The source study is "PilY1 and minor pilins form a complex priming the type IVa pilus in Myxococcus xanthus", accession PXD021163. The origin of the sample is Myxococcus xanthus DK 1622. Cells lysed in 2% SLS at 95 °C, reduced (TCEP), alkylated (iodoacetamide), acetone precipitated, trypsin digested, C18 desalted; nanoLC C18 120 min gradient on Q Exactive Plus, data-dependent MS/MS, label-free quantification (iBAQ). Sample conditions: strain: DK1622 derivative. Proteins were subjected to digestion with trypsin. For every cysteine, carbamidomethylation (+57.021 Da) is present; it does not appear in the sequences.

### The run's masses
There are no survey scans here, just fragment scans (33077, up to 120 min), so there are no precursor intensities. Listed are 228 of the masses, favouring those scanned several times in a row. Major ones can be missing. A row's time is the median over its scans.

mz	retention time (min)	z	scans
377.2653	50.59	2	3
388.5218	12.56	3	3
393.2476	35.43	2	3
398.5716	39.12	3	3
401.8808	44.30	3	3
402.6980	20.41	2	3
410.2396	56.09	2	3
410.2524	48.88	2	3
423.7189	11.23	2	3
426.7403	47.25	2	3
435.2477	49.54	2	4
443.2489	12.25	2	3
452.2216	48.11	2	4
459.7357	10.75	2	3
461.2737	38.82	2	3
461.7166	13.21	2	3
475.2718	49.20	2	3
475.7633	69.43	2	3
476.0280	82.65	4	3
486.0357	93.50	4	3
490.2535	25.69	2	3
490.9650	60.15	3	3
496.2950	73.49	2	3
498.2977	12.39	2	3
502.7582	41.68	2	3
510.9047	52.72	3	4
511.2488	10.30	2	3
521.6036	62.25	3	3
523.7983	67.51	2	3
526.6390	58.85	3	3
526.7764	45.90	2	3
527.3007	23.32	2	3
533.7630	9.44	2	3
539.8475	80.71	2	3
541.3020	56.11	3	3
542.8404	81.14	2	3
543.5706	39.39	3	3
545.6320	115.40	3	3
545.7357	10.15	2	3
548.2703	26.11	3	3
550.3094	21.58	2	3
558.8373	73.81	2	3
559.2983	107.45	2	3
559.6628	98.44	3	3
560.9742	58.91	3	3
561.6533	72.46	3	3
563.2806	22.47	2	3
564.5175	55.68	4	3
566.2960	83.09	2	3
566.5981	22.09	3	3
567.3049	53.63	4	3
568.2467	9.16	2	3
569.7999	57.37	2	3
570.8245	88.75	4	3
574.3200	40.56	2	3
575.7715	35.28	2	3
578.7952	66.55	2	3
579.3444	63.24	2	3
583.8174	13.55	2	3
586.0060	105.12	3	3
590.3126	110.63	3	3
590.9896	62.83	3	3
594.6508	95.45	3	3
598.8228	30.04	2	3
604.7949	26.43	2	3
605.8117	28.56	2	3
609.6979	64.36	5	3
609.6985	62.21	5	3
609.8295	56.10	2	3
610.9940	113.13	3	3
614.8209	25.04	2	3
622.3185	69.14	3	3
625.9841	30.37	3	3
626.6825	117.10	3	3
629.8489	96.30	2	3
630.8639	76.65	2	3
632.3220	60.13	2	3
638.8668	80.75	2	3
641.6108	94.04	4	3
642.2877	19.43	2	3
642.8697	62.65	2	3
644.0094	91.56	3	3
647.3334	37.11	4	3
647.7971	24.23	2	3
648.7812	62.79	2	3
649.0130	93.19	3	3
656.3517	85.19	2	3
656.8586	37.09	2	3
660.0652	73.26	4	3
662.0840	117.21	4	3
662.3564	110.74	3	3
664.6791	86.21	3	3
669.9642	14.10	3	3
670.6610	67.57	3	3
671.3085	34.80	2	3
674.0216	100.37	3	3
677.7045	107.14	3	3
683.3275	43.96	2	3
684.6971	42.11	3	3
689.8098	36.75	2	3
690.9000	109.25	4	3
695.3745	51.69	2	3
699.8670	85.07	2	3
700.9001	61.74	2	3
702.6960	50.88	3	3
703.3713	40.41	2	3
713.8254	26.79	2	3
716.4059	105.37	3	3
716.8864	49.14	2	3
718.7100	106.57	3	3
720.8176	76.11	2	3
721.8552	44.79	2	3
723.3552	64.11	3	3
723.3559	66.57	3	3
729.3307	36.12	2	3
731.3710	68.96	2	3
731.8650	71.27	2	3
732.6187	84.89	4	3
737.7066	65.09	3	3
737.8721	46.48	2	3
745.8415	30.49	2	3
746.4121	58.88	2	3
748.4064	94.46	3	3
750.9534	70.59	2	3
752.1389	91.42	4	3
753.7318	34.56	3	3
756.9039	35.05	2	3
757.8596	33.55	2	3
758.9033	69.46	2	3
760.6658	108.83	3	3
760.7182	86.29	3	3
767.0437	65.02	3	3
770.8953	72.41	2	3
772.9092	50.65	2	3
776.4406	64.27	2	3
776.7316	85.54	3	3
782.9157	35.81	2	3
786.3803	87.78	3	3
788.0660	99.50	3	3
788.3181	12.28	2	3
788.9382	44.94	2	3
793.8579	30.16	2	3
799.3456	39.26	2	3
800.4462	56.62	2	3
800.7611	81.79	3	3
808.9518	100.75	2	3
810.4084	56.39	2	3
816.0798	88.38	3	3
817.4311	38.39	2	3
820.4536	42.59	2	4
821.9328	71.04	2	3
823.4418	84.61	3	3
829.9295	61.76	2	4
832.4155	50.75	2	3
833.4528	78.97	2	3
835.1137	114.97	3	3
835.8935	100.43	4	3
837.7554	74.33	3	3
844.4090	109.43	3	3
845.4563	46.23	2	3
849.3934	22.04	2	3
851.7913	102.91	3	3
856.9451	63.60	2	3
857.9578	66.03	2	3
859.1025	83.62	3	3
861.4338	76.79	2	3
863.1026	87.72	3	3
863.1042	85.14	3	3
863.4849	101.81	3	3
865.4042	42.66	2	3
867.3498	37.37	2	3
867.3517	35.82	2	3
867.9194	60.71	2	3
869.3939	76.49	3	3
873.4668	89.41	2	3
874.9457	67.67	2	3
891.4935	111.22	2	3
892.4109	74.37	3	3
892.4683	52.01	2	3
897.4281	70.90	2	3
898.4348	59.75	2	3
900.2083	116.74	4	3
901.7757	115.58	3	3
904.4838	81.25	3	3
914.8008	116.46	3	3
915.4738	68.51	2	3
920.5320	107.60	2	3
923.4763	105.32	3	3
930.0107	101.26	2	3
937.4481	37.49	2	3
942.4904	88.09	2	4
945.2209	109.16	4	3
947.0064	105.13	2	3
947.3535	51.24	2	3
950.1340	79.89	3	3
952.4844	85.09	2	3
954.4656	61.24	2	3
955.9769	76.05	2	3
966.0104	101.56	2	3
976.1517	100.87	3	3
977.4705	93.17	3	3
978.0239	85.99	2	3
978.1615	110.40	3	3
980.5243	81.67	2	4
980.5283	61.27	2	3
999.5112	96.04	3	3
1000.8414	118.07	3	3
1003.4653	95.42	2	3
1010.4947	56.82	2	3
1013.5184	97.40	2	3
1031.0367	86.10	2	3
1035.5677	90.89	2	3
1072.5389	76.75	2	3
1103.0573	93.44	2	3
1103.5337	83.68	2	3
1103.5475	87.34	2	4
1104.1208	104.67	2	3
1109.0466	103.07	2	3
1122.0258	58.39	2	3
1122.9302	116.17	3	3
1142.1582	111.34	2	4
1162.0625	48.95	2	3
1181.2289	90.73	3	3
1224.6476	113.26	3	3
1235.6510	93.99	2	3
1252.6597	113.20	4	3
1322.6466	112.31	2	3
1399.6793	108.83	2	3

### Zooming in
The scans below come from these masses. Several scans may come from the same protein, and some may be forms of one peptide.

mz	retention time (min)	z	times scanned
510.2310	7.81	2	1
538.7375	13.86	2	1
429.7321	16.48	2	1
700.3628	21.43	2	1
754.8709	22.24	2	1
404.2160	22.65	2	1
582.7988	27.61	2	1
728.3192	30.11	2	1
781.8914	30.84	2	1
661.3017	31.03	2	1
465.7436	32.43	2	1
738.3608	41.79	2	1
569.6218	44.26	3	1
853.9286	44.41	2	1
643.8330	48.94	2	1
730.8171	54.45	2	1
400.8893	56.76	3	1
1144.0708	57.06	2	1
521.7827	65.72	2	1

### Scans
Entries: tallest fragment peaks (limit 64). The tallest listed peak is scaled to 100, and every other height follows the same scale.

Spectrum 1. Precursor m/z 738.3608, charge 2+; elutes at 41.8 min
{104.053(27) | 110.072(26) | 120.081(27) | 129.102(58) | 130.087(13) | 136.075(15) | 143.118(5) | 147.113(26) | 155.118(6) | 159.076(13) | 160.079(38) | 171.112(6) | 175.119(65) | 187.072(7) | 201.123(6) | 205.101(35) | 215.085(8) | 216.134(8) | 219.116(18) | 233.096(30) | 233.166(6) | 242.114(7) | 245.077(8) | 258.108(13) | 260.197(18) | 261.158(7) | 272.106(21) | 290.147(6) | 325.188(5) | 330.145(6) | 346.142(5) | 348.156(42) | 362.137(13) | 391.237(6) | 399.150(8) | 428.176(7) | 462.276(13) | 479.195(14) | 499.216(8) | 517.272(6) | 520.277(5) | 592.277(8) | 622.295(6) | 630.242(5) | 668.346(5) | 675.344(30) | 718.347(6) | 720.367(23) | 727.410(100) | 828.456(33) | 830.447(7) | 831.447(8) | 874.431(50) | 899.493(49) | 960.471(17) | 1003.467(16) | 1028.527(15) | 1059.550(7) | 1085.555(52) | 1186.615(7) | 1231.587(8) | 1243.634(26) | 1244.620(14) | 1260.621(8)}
Leading candidate: MTGTGEATPLNIDR [0.99]
Fragment assignments: [(175.119, "y1"), (290.147, "y2"), (517.272, "y4"), (727.410, "y6"), (828.456, "y7"), (899.493, "y8"), (1028.527, "y9"), (1085.555, "y10"), (1186.615, "y11"), (1243.634, "y12"), (233.096, "b2"), (215.085, "b2-H2O"), (272.106, "b3-H2O"), (205.101, "a2"), (159.076, "int(TG)"), (187.072, "int(GE)"), (258.108, "int(GEA)"), (325.188, "int(PLN)"), (104.053, "immonium M")]

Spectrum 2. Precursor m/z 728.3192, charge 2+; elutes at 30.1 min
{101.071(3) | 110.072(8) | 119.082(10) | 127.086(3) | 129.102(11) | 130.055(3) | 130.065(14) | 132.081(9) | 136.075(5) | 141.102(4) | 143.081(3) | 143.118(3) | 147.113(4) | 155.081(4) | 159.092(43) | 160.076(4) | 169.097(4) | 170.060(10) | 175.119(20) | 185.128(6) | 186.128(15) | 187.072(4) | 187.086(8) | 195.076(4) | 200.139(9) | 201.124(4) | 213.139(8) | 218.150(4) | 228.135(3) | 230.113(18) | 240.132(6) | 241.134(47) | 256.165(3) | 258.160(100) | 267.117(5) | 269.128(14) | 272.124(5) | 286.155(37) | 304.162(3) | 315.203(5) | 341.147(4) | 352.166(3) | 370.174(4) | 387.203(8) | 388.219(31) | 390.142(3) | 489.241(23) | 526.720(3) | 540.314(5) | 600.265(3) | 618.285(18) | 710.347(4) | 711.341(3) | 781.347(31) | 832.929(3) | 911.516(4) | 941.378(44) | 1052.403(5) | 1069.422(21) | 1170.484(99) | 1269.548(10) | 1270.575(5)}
Leading candidate: WVTQCYEGQER [0.99]
Fragment assignments: [(175.119, "y1"), (304.162, "y2"), (489.241, "y4"), (618.285, "y5"), (781.347, "y6"), (941.378, "y7"), (1170.484, "y9"), (1269.548, "y10"), (286.155, "b2"), (387.203, "b3"), (1052.403, "y8-NH3"), (258.160, "a2"), (187.072, "int(EG)"), (201.124, "int(VT)"), (230.113, "int(TQ)"), (390.142, "int(TQC)"), (101.071, "immonium Q"), (136.075, "immonium Y"), (159.092, "immonium W")]

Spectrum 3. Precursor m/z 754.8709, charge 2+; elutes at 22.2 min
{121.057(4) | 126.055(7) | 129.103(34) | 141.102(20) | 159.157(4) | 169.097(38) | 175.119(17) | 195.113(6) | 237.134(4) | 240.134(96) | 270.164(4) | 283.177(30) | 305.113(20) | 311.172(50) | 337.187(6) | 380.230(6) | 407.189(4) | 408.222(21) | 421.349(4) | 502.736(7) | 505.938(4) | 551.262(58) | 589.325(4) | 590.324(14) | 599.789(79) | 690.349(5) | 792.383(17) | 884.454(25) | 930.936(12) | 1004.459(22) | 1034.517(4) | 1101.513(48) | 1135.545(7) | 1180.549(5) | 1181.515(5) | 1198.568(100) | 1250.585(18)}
Leading candidate: PAAAPPPDSDSTNIR [0.99]
Fragment assignments: [(175.119, "y1"), (590.324, "y5"), (792.383, "y7"), (1004.459, "y9"), (502.736, "y9^2+"), (1101.513, "y10"), (551.262, "y10^2+"), (1198.568, "y11"), (599.789, "y11^2+"), (169.097, "b2"), (240.134, "b3"), (311.172, "b4"), (408.222, "b5"), (1180.549, "y11-H2O"), (141.102, "a2"), (283.177, "a4"), (380.230, "a5"), (195.113, "int(PP)"), (337.187, "int(AAPP)"), (407.189, "int(PPPD)")]

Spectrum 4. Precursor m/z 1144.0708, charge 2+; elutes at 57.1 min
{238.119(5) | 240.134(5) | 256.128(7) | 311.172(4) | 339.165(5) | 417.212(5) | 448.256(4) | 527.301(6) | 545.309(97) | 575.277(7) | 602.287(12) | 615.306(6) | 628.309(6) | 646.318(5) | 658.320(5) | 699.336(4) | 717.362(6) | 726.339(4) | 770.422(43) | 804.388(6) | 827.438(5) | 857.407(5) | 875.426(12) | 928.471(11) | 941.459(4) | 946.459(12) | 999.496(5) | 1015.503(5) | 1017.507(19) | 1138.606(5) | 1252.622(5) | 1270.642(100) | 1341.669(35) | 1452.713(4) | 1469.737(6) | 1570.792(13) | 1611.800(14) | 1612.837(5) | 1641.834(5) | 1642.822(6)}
Leading candidate: AAPASTFATQAPGTSGTPQPPFGK [0.99]
Fragment assignments: [(448.256, "y4"), (545.309, "y5"), (770.422, "y7"), (928.471, "y9"), (1015.503, "y10"), (1270.642, "y13"), (1341.669, "y14"), (1469.737, "y15"), (1570.792, "y16"), (1641.834, "y17"), (240.134, "b3"), (311.172, "b4"), (646.318, "b7"), (717.362, "b8"), (946.459, "b10"), (1017.507, "b11"), (1252.622, "y13-H2O"), (1452.713, "y15-NH3"), (628.309, "b7-H2O"), (699.336, "b8-H2O"), (999.496, "b11-H2O"), (238.119, "int(PAS-H2O)"), (256.128, "int(PAS)")]

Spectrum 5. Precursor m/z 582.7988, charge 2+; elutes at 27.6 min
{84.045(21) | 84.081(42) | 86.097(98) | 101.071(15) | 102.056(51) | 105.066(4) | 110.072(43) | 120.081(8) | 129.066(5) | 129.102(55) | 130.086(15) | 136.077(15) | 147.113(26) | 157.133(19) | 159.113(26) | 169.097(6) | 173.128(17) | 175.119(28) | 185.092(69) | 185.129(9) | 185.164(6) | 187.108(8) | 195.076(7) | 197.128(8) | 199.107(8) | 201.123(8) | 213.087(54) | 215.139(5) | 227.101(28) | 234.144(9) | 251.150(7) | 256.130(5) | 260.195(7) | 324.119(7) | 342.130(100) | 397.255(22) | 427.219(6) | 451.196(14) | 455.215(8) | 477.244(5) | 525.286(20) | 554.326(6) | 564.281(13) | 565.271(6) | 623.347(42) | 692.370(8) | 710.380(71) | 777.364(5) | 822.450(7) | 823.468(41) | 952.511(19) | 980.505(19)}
Leading candidate: DPEISPEHLK [0.99]
Fragment assignments: [(147.113, "y1"), (260.195, "y2"), (397.255, "y3"), (623.347, "y5"), (710.380, "y6"), (823.468, "y7"), (952.511, "y8"), (525.286, "y9^2+"), (213.087, "b2"), (342.130, "b3"), (455.215, "b4"), (129.102, "y1-H2O"), (130.086, "y1-NH3"), (692.370, "y6-H2O"), (195.076, "b2-H2O"), (324.119, "b3-H2O"), (185.092, "a2"), (427.219, "a4"), (173.128, "int(IS-CO)"), (199.107, "int(PE-CO)"), (201.123, "int(IS)"), (227.101, "int(PE)"), (251.150, "int(HL)"), (451.196, "int(SPEH)"), (477.244, "int(PEHL)"), (84.045, "immonium E-H2O"), (84.081, "immonium K-NH3"), (86.097, "immonium L/I"), (102.056, "immonium E"), (110.072, "immonium H")]

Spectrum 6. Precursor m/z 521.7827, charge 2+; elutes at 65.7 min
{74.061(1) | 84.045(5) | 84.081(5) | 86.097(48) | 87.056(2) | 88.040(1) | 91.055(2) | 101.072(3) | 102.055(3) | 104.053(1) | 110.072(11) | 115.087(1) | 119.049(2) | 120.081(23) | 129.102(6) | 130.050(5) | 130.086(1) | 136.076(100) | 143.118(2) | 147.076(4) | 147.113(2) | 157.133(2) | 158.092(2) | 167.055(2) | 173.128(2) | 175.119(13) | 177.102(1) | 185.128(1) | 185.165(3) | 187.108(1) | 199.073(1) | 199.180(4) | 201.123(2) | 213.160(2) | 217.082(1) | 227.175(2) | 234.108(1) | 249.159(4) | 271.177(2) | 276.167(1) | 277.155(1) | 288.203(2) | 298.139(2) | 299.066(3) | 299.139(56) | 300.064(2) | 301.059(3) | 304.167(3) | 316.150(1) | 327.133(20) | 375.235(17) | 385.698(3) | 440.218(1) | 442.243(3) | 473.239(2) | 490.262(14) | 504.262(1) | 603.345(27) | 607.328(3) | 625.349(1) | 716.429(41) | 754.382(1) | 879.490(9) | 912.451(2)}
Leading candidate: YYILDSLR [0.99]
Fragment assignments: [(175.119, "y1"), (288.203, "y2"), (375.235, "y3"), (490.262, "y4"), (603.345, "y5"), (716.429, "y6"), (879.490, "y7"), (327.133, "b2"), (440.218, "b3"), (158.092, "y1-NH3"), (271.177, "y2-NH3"), (473.239, "y4-NH3"), (299.139, "a2"), (173.128, "int(SL-CO)"), (199.180, "int(IL-CO)"), (201.123, "int(SL)"), (227.175, "int(IL)"), (249.159, "int(YI-CO)"), (277.155, "int(YI)"), (298.139, "int(LDS-H2O)"), (316.150, "int(LDS)"), (86.097, "immonium L/I"), (88.040, "immonium D"), (136.076, "immonium Y")]

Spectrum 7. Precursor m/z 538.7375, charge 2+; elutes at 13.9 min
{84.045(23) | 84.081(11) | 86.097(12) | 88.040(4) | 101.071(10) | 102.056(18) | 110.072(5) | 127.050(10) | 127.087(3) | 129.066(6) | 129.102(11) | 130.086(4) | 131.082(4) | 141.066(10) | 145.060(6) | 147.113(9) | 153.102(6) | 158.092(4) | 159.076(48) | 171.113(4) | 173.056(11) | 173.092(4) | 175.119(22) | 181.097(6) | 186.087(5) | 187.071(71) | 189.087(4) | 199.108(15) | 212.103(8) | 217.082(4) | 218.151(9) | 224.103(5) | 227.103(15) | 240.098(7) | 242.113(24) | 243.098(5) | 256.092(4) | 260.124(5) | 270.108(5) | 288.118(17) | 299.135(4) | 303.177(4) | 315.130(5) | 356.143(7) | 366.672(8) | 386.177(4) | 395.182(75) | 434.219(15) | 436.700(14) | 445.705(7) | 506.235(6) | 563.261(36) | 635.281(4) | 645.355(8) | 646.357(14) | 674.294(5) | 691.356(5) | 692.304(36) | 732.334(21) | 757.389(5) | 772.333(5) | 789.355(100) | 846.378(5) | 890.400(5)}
Leading candidate: DATPEEMQR [0.99]
Fragment assignments: [(175.119, "y1"), (303.177, "y2"), (434.219, "y3"), (563.261, "y4"), (692.304, "y5"), (789.355, "y6"), (395.182, "y6^2+"), (890.400, "y7"), (445.705, "y7^2+"), (187.071, "b2"), (288.118, "b3"), (158.092, "y1-NH3"), (674.294, "y5-H2O"), (772.333, "y6-NH3"), (386.177, "y6-H2O^2+"), (436.700, "y7-H2O^2+"), (270.108, "b3-H2O"), (88.040, "a1"), (159.076, "a2"), (260.124, "a3"), (171.113, "int(TP-CO)"), (173.092, "int(AT)"), (181.097, "int(TP-H2O)"), (199.108, "int(TP)"), (227.103, "int(PE)"), (356.143, "int(PEE)"), (84.045, "immonium E-H2O"), (101.071, "immonium Q"), (102.056, "immonium E")]
Looks chimeric with: ASANPEAMER/2 at m/z 538.24, with y4 506.235, y5 635.281, y6 732.334, y7 846.378

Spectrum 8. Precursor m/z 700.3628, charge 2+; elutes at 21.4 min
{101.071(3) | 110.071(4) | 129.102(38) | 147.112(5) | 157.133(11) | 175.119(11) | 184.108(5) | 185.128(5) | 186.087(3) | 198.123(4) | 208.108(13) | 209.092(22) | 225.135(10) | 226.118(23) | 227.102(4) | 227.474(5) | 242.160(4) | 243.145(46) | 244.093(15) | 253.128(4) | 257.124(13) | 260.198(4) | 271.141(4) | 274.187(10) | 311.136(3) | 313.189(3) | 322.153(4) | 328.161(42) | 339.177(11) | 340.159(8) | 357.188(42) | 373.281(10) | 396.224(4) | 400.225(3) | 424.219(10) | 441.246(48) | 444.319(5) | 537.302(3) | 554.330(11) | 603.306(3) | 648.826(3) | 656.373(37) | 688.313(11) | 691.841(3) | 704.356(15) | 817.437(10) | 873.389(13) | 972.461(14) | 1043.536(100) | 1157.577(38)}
Leading candidate: NKNPEITAEEVR [0.99]
Fragment assignments: [(175.119, "y1"), (274.187, "y2"), (603.306, "y5"), (704.356, "y6"), (817.437, "y7"), (1043.536, "y9"), (1157.577, "y10"), (243.145, "b2"), (357.188, "b3"), (225.135, "b2-H2O"), (226.118, "b2-NH3"), (339.177, "b3-H2O"), (340.159, "b3-NH3"), (691.841, "precursor-NH3^2+"), (209.092, "int(PE-H2O)"), (227.102, "int(PE)")]

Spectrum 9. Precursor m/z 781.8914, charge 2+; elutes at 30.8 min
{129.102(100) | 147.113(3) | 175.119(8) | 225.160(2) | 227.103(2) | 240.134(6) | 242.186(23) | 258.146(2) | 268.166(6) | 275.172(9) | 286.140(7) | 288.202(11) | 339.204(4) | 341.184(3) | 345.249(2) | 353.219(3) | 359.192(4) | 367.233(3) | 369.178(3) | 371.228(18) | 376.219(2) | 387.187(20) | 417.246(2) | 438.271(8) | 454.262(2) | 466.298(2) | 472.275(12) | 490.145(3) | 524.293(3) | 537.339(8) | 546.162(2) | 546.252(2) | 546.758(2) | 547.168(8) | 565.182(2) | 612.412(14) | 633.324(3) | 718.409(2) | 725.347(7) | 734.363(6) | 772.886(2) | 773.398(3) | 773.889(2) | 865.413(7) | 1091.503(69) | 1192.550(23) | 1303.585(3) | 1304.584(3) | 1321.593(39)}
Leading candidate: LKETPEMTSEELR [0.99]
Fragment assignments: [(175.119, "y1"), (288.202, "y2"), (417.246, "y3"), (633.324, "y5"), (734.363, "y6"), (865.413, "y7"), (1091.503, "y9"), (546.252, "y9^2+"), (1192.550, "y10"), (1321.593, "y11"), (725.347, "y12^2+"), (242.186, "b2"), (371.228, "b3"), (472.275, "b4"), (1303.585, "y11-H2O"), (225.160, "b2-NH3"), (353.219, "b3-H2O"), (454.262, "b4-H2O"), (772.886, "precursor-H2O^2+"), (227.103, "int(PE)"), (240.134, "int(KE-H2O)"), (258.146, "int(KE)"), (341.184, "int(KET-H2O)"), (359.192, "int(KET)"), (546.758, "y9^2+ iso1"), (1304.584, "y11-H2O iso1")]

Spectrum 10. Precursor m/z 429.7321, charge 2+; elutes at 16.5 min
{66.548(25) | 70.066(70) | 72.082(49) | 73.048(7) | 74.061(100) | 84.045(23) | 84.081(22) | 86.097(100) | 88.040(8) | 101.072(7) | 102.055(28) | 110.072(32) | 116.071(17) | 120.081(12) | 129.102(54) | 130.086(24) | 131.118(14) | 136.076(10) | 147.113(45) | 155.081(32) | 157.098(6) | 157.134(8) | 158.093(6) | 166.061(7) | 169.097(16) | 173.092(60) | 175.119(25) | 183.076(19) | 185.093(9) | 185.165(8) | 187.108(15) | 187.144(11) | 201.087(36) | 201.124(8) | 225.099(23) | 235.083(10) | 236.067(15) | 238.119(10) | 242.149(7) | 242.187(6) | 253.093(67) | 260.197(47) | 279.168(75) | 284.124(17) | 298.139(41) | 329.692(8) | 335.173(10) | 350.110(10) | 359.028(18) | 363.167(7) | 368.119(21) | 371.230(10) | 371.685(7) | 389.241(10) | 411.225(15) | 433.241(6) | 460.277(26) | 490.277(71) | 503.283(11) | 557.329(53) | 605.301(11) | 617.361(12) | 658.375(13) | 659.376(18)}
Leading candidate: EATPAELK [0.99]
Fragment assignments: [(147.113, "y1"), (260.197, "y2"), (389.241, "y3"), (460.277, "y4"), (557.329, "y5"), (279.168, "y5^2+"), (658.375, "y6"), (329.692, "y6^2+"), (201.087, "b2"), (129.102, "y1-H2O"), (130.086, "y1-NH3"), (242.187, "y2-H2O"), (371.230, "y3-H2O"), (183.076, "b2-H2O"), (284.124, "b3-H2O"), (102.055, "a1"), (173.092, "a2"), (169.097, "int(PA)"), (298.139, "int(PAE)"), (411.225, "int(PAEL)"), (70.066, "immonium P"), (74.061, "immonium T"), (84.045, "immonium E-H2O"), (84.081, "immonium K-NH3"), (86.097, "immonium L/I")]

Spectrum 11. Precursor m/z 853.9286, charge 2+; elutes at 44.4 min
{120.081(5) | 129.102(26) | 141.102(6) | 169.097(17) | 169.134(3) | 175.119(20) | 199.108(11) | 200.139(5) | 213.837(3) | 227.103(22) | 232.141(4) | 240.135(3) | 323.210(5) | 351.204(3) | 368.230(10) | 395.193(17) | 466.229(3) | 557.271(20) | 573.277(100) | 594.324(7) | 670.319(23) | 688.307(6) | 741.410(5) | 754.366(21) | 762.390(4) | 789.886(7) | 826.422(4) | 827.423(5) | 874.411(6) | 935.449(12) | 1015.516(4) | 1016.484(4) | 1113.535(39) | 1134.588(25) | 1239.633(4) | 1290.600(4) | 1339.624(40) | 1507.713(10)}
Leading candidate: KAPAPEPAASVDPWDR [0.99]
Fragment assignments: [(175.119, "y1"), (573.277, "y4"), (688.307, "y5"), (874.411, "y7"), (1016.484, "y9"), (1113.535, "y10"), (557.271, "y10^2+"), (1339.624, "y12"), (670.319, "y12^2+"), (1507.713, "y14"), (754.366, "y14^2+"), (789.886, "y15^2+"), (200.139, "b2"), (368.230, "b4"), (594.324, "b6"), (1134.588, "b12"), (351.204, "b4-NH3"), (141.102, "int(AP-CO)"), (169.097, "int(AP)"), (199.108, "int(PE-CO)"), (227.103, "int(PE)"), (240.135, "int(APA)"), (395.193, "int(PAPE)"), (466.229, "int(PEPAA)")]

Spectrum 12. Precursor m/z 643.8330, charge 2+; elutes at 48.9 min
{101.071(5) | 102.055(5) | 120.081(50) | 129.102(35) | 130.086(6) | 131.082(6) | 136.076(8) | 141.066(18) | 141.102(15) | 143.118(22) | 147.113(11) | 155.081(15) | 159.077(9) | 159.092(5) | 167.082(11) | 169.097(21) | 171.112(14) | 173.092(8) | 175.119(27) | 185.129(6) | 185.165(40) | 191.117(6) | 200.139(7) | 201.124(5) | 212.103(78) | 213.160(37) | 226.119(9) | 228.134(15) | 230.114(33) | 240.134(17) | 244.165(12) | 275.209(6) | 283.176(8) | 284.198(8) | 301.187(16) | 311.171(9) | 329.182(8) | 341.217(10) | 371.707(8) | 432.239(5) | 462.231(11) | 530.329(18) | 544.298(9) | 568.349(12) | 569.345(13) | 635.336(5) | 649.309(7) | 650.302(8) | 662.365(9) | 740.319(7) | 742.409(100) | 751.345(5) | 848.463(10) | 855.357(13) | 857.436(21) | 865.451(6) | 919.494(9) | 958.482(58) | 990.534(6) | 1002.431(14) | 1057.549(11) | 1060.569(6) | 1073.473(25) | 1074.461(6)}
Leading candidate: GTAVTDPDELIR [0.99]
Fragment assignments: [(175.119, "y1"), (530.329, "y4"), (742.409, "y6"), (371.707, "y6^2+"), (857.436, "y7"), (958.482, "y8"), (1057.549, "y9"), (159.077, "b2"), (230.114, "b3"), (329.182, "b4"), (141.066, "b2-H2O"), (212.103, "b3-H2O"), (311.171, "b4-H2O"), (131.082, "a2"), (301.187, "a4"), (102.055, "immonium E")]
Looks chimeric with: EAPAASVSFGPVR/2 at m/z 644.34, with y6 662.365, y8 848.463, y9 919.494, y10 990.534

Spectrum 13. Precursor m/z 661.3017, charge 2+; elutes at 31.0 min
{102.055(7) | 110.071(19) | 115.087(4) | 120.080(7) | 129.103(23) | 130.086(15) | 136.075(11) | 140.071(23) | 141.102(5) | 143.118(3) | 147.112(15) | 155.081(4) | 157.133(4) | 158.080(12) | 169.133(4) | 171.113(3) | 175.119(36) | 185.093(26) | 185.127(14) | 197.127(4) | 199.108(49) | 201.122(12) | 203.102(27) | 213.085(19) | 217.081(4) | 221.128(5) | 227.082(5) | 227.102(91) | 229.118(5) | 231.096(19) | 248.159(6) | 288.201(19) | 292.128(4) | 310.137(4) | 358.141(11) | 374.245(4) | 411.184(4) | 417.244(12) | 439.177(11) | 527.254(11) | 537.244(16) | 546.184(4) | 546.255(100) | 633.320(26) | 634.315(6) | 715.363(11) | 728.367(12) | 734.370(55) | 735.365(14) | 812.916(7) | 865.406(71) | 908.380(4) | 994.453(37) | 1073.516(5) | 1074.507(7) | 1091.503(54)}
Relative to scan 9, the neutral mass is about 241.18 Da lighter. The peaks in common include that scan's y1, y2, y3, y5, y6, y7, y9 and y9^2+. Moved by the same mass: scan 9's b4 to 231.096 (b2 here).
Leading candidate: ETPEMTSEELR [0.99]
Fragment assignments: [(175.119, "y1"), (288.201, "y2"), (417.244, "y3"), (633.320, "y5"), (734.370, "y6"), (865.406, "y7"), (994.453, "y8"), (1091.503, "y9"), (546.255, "y9^2+"), (231.096, "b2"), (537.244, "y9-H2O^2+"), (213.085, "b2-H2O"), (310.137, "b3-H2O"), (439.177, "b4-H2O"), (102.055, "a1"), (203.102, "a2"), (171.113, "int(TP-CO)"), (199.108, "int(TP)"), (217.081, "int(SE)"), (227.102, "int(PE)"), (358.141, "int(PEM)")]

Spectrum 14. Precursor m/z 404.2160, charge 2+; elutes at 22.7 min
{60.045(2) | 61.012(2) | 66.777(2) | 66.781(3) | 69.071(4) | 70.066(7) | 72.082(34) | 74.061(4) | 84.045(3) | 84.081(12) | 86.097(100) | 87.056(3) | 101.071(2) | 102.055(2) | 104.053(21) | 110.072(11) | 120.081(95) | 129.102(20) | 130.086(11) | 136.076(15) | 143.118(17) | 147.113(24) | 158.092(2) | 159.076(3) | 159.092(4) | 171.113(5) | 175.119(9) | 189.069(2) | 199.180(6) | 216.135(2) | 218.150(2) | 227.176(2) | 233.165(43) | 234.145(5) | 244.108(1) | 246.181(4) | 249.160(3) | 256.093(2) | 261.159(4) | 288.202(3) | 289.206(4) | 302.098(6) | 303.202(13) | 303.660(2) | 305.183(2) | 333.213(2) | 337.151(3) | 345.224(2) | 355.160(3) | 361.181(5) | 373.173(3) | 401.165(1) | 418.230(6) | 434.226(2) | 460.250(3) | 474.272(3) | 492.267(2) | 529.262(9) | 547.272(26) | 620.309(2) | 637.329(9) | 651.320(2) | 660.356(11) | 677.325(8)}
Leading candidate: FIEDGVK [0.99]
Fragment assignments: [(147.113, "y1"), (246.181, "y2"), (303.202, "y3"), (418.230, "y4"), (547.272, "y5"), (660.356, "y6"), (261.159, "b2"), (129.102, "y1-H2O"), (130.086, "y1-NH3"), (529.262, "y5-H2O"), (233.165, "a2"), (302.098, "int(EDG)"), (401.165, "int(EDGV)"), (72.082, "immonium V"), (84.045, "immonium E-H2O"), (84.081, "immonium K-NH3"), (86.097, "immonium L/I"), (102.055, "immonium E"), (120.081, "immonium F")]

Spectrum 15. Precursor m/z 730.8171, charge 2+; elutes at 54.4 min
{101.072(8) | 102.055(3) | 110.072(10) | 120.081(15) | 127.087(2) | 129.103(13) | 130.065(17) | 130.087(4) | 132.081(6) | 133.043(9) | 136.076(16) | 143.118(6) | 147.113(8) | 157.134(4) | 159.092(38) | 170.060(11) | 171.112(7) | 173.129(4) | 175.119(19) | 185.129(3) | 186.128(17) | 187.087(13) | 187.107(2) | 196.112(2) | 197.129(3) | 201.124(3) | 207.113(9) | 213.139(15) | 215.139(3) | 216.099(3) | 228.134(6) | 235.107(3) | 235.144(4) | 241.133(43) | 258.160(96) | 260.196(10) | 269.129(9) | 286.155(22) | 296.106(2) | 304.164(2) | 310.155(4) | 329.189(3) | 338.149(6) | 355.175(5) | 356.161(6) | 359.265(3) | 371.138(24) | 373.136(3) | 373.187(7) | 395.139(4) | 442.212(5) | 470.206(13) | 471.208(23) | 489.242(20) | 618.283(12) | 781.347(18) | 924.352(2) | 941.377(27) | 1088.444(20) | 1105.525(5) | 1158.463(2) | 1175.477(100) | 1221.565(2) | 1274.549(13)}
Leading candidate: WVSFCYEGQER [0.99]
Fragment assignments: [(175.119, "y1"), (304.164, "y2"), (489.242, "y4"), (618.283, "y5"), (781.347, "y6"), (941.377, "y7"), (1088.444, "y8"), (1175.477, "y9"), (1274.549, "y10"), (286.155, "b2"), (373.187, "b3"), (924.352, "y7-NH3"), (355.175, "b3-H2O"), (258.160, "a2"), (187.107, "int(VS)"), (207.113, "int(SF-CO)"), (235.107, "int(SF)"), (395.139, "int(SFC)"), (101.072, "immonium Q"), (102.055, "immonium E"), (120.081, "immonium F"), (133.043, "immonium C(cam)"), (136.076, "immonium Y"), (159.092, "immonium W")]

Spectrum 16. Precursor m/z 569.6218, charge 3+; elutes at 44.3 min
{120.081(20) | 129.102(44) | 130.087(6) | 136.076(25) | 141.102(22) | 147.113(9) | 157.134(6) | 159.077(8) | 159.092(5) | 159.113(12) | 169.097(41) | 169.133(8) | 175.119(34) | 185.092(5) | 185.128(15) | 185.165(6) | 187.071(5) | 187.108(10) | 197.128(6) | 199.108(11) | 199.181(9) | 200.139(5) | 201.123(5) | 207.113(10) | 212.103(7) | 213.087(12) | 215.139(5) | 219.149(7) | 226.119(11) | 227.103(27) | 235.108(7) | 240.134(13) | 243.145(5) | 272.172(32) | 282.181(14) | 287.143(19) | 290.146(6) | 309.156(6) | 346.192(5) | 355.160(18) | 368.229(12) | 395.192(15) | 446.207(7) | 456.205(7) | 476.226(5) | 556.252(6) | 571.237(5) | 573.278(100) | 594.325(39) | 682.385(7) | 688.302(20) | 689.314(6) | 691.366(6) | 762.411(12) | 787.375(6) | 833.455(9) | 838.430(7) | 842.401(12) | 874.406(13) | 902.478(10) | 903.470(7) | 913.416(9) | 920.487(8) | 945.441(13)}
The same neutral mass as scan 11, at another charge and at about the same time. Shared peaks include scan 11's b2, b4, b6, y1, y4, y5 and y7.
Leading candidate: KAPAPEPAASVDPWDR [0.99]
Fragment assignments: [(175.119, "y1"), (290.146, "y2"), (476.226, "y3"), (573.278, "y4"), (287.143, "y4^2+"), (688.302, "y5"), (787.375, "y6"), (874.406, "y7"), (945.441, "y8"), (200.139, "b2"), (368.229, "b4"), (594.325, "b6"), (346.192, "b7^2+"), (762.411, "b8"), (833.455, "b9"), (920.487, "b10"), (556.252, "y4-NH3"), (902.478, "b10-H2O"), (240.134, "int(APA)"), (395.192, "int(PAPE)"), (159.092, "immonium W")]

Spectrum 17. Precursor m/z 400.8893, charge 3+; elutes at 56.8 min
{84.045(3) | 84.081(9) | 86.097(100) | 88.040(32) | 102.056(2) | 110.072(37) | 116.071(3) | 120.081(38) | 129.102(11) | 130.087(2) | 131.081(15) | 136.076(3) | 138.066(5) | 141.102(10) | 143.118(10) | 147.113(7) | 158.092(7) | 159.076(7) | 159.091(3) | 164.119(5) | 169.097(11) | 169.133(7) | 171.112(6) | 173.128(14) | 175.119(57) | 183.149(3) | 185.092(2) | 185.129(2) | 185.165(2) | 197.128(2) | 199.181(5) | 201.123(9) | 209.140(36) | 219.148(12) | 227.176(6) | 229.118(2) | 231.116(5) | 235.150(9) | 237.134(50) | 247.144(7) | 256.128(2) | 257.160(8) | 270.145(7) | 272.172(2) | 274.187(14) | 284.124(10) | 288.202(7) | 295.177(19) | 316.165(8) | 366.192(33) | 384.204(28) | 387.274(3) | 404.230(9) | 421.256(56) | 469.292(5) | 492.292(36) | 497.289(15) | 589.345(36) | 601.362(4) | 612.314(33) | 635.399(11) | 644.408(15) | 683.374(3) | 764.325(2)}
Leading candidate: HVFIDPAFVR [0.90]
Fragment assignments: [(175.119, "y1"), (274.187, "y2"), (421.256, "y3"), (492.292, "y4"), (589.345, "y5"), (295.177, "y5^2+"), (237.134, "b2"), (384.204, "b3"), (497.289, "b4"), (612.314, "b5"), (158.092, "y1-NH3"), (257.160, "y2-NH3"), (404.230, "y3-NH3"), (366.192, "b3-H2O"), (209.140, "a2"), (469.292, "a4"), (141.102, "int(PA-CO)"), (169.097, "int(PA)"), (201.123, "int(ID-CO)"), (219.148, "int(VF-CO)"), (229.118, "int(ID)"), (247.144, "int(VF)"), (284.124, "int(DPA)"), (316.165, "int(PAF)"), (86.097, "immonium L/I"), (88.040, "immonium D"), (110.072, "immonium H"), (120.081, "immonium F")]

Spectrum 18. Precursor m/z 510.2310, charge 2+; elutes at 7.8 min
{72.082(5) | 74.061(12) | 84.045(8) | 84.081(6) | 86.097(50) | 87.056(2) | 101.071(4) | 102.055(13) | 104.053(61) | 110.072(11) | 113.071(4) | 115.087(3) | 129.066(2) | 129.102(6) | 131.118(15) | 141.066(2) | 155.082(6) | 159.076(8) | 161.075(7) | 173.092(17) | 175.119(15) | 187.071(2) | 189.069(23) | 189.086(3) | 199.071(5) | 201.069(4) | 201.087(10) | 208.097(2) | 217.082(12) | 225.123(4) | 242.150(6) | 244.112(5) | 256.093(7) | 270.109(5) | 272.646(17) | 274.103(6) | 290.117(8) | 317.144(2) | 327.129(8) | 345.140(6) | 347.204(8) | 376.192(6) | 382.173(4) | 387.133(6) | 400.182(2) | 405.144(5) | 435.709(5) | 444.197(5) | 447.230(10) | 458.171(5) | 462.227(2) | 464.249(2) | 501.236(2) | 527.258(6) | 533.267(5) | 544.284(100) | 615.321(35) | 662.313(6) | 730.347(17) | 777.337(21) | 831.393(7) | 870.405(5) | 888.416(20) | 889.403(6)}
Leading candidate: MGTDAPASNR [0.99]
Fragment assignments: [(175.119, "y1"), (376.192, "y3"), (447.230, "y4"), (544.284, "y5"), (272.646, "y5^2+"), (615.321, "y6"), (730.347, "y7"), (831.393, "y8"), (888.416, "y9"), (189.069, "b2"), (290.117, "b3"), (405.144, "b4"), (527.258, "y5-NH3"), (870.405, "y9-H2O"), (435.709, "y9-H2O^2+"), (387.133, "b4-H2O"), (458.171, "b5-H2O"), (161.075, "a2"), (141.066, "int(GT-H2O)"), (159.076, "int(GT)"), (187.071, "int(DA)"), (189.086, "int(TD-CO)"), (199.071, "int(TD-H2O)"), (217.082, "int(TD)"), (256.093, "int(GTD-H2O)"), (274.103, "int(GTD)"), (345.140, "int(GTDA)"), (74.061, "immonium T"), (87.056, "immonium N"), (104.053, "immonium M")]
Looks chimeric with: LQDEADTAR/2 at m/z 509.74, with b2 242.150, y3 347.204, y4 462.227, y5 533.267, y6 662.313, y7 777.337

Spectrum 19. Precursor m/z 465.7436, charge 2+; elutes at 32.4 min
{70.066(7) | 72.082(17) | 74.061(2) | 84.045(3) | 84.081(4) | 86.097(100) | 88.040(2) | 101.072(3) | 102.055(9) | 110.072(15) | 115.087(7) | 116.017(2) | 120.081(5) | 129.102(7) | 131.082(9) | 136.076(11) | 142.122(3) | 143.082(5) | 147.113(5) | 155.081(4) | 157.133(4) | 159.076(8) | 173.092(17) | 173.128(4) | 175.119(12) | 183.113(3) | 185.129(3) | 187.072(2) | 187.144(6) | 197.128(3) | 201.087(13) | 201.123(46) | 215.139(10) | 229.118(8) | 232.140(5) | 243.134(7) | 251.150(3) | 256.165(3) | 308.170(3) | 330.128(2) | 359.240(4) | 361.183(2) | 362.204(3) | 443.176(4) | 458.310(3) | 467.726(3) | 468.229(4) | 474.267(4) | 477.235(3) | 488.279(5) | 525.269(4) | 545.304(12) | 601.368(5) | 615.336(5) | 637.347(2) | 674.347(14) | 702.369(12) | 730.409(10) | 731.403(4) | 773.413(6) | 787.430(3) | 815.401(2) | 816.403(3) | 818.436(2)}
Leading candidate: DISPEELK [0.90]
Fragment assignments: [(147.113, "y1"), (615.336, "y5"), (308.170, "y5^2+"), (702.369, "y6"), (229.118, "b2"), (129.102, "y1-H2O"), (88.040, "a1"), (201.123, "a2"), (443.176, "int(SPEE)"), (70.066, "immonium P"), (84.045, "immonium E-H2O"), (84.081, "immonium K-NH3"), (86.097, "immonium L/I"), (102.055, "immonium E")]

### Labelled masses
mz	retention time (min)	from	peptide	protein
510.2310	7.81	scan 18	MGTDAPASNR	Uncharacterized protein (Q1CXQ8)
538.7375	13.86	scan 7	DATPEEMQR	Uncharacterized protein (Q1CXQ8)
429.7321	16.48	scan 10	EATPAELK	Uncharacterized protein (Q1CXQ8)
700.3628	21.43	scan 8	NKNPEITAEEVR	Uncharacterized protein (Q1CXQ8)
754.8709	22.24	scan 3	PAAAPPPDSDSTNIR	Uncharacterized protein (Q1D3D0)
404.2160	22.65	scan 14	FIEDGVK	Uncharacterized protein (Q1CXQ8)
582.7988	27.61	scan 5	DPEISPEHLK	Uncharacterized protein (Q1CXQ8)
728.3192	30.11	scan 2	WVTQCYEGQER	Uncharacterized protein (Q1CXQ8)
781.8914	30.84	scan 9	LKETPEMTSEELR	Uncharacterized protein (Q1CXQ8)
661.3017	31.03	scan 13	ETPEMTSEELR	Uncharacterized protein (Q1CXQ8)
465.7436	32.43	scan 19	DISPEELK	Uncharacterized protein (Q1CXQ8)
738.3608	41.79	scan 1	MTGTGEATPLNIDR	Uncharacterized protein (Q1CXQ8)
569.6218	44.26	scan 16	KAPAPEPAASVDPWDR	Uncharacterized protein (Q1D3D0)
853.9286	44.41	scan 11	KAPAPEPAASVDPWDR	Uncharacterized protein (Q1D3D0)
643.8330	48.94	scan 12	GTAVTDPDELIR	Uncharacterized protein (Q1D3D0)
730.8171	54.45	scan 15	WVSFCYEGQER	Uncharacterized protein (Q1CXQ8)
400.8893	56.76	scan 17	HVFIDPAFVR	gmd
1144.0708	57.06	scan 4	AAPASTFATQAPGTSGTPQPPFGK	Uncharacterized protein (Q1CXQ8)
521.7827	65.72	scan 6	YYILDSLR	Uncharacterized protein (Q1CXQ8)

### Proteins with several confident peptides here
- Scans 1, 2, 4, 5, 6, 7, 8, 9, 10, 13, 14, 15, 18 and 19: 14 peptides of Uncharacterized protein (MXAN_6698, Q1CXQ8). These scans cover residues 47-70, 120-131, 246-253, 266-275, 286-317, 379-398, 412-419, 431-440 and 483-503 of its 509 residues.
- Scans 3, 11, 12 and 16: 3 peptides of Uncharacterized protein (MXAN_4677, Q1D3D0). These scans cover residues 115-129, 155-170 and 177-188 of its 335 residues.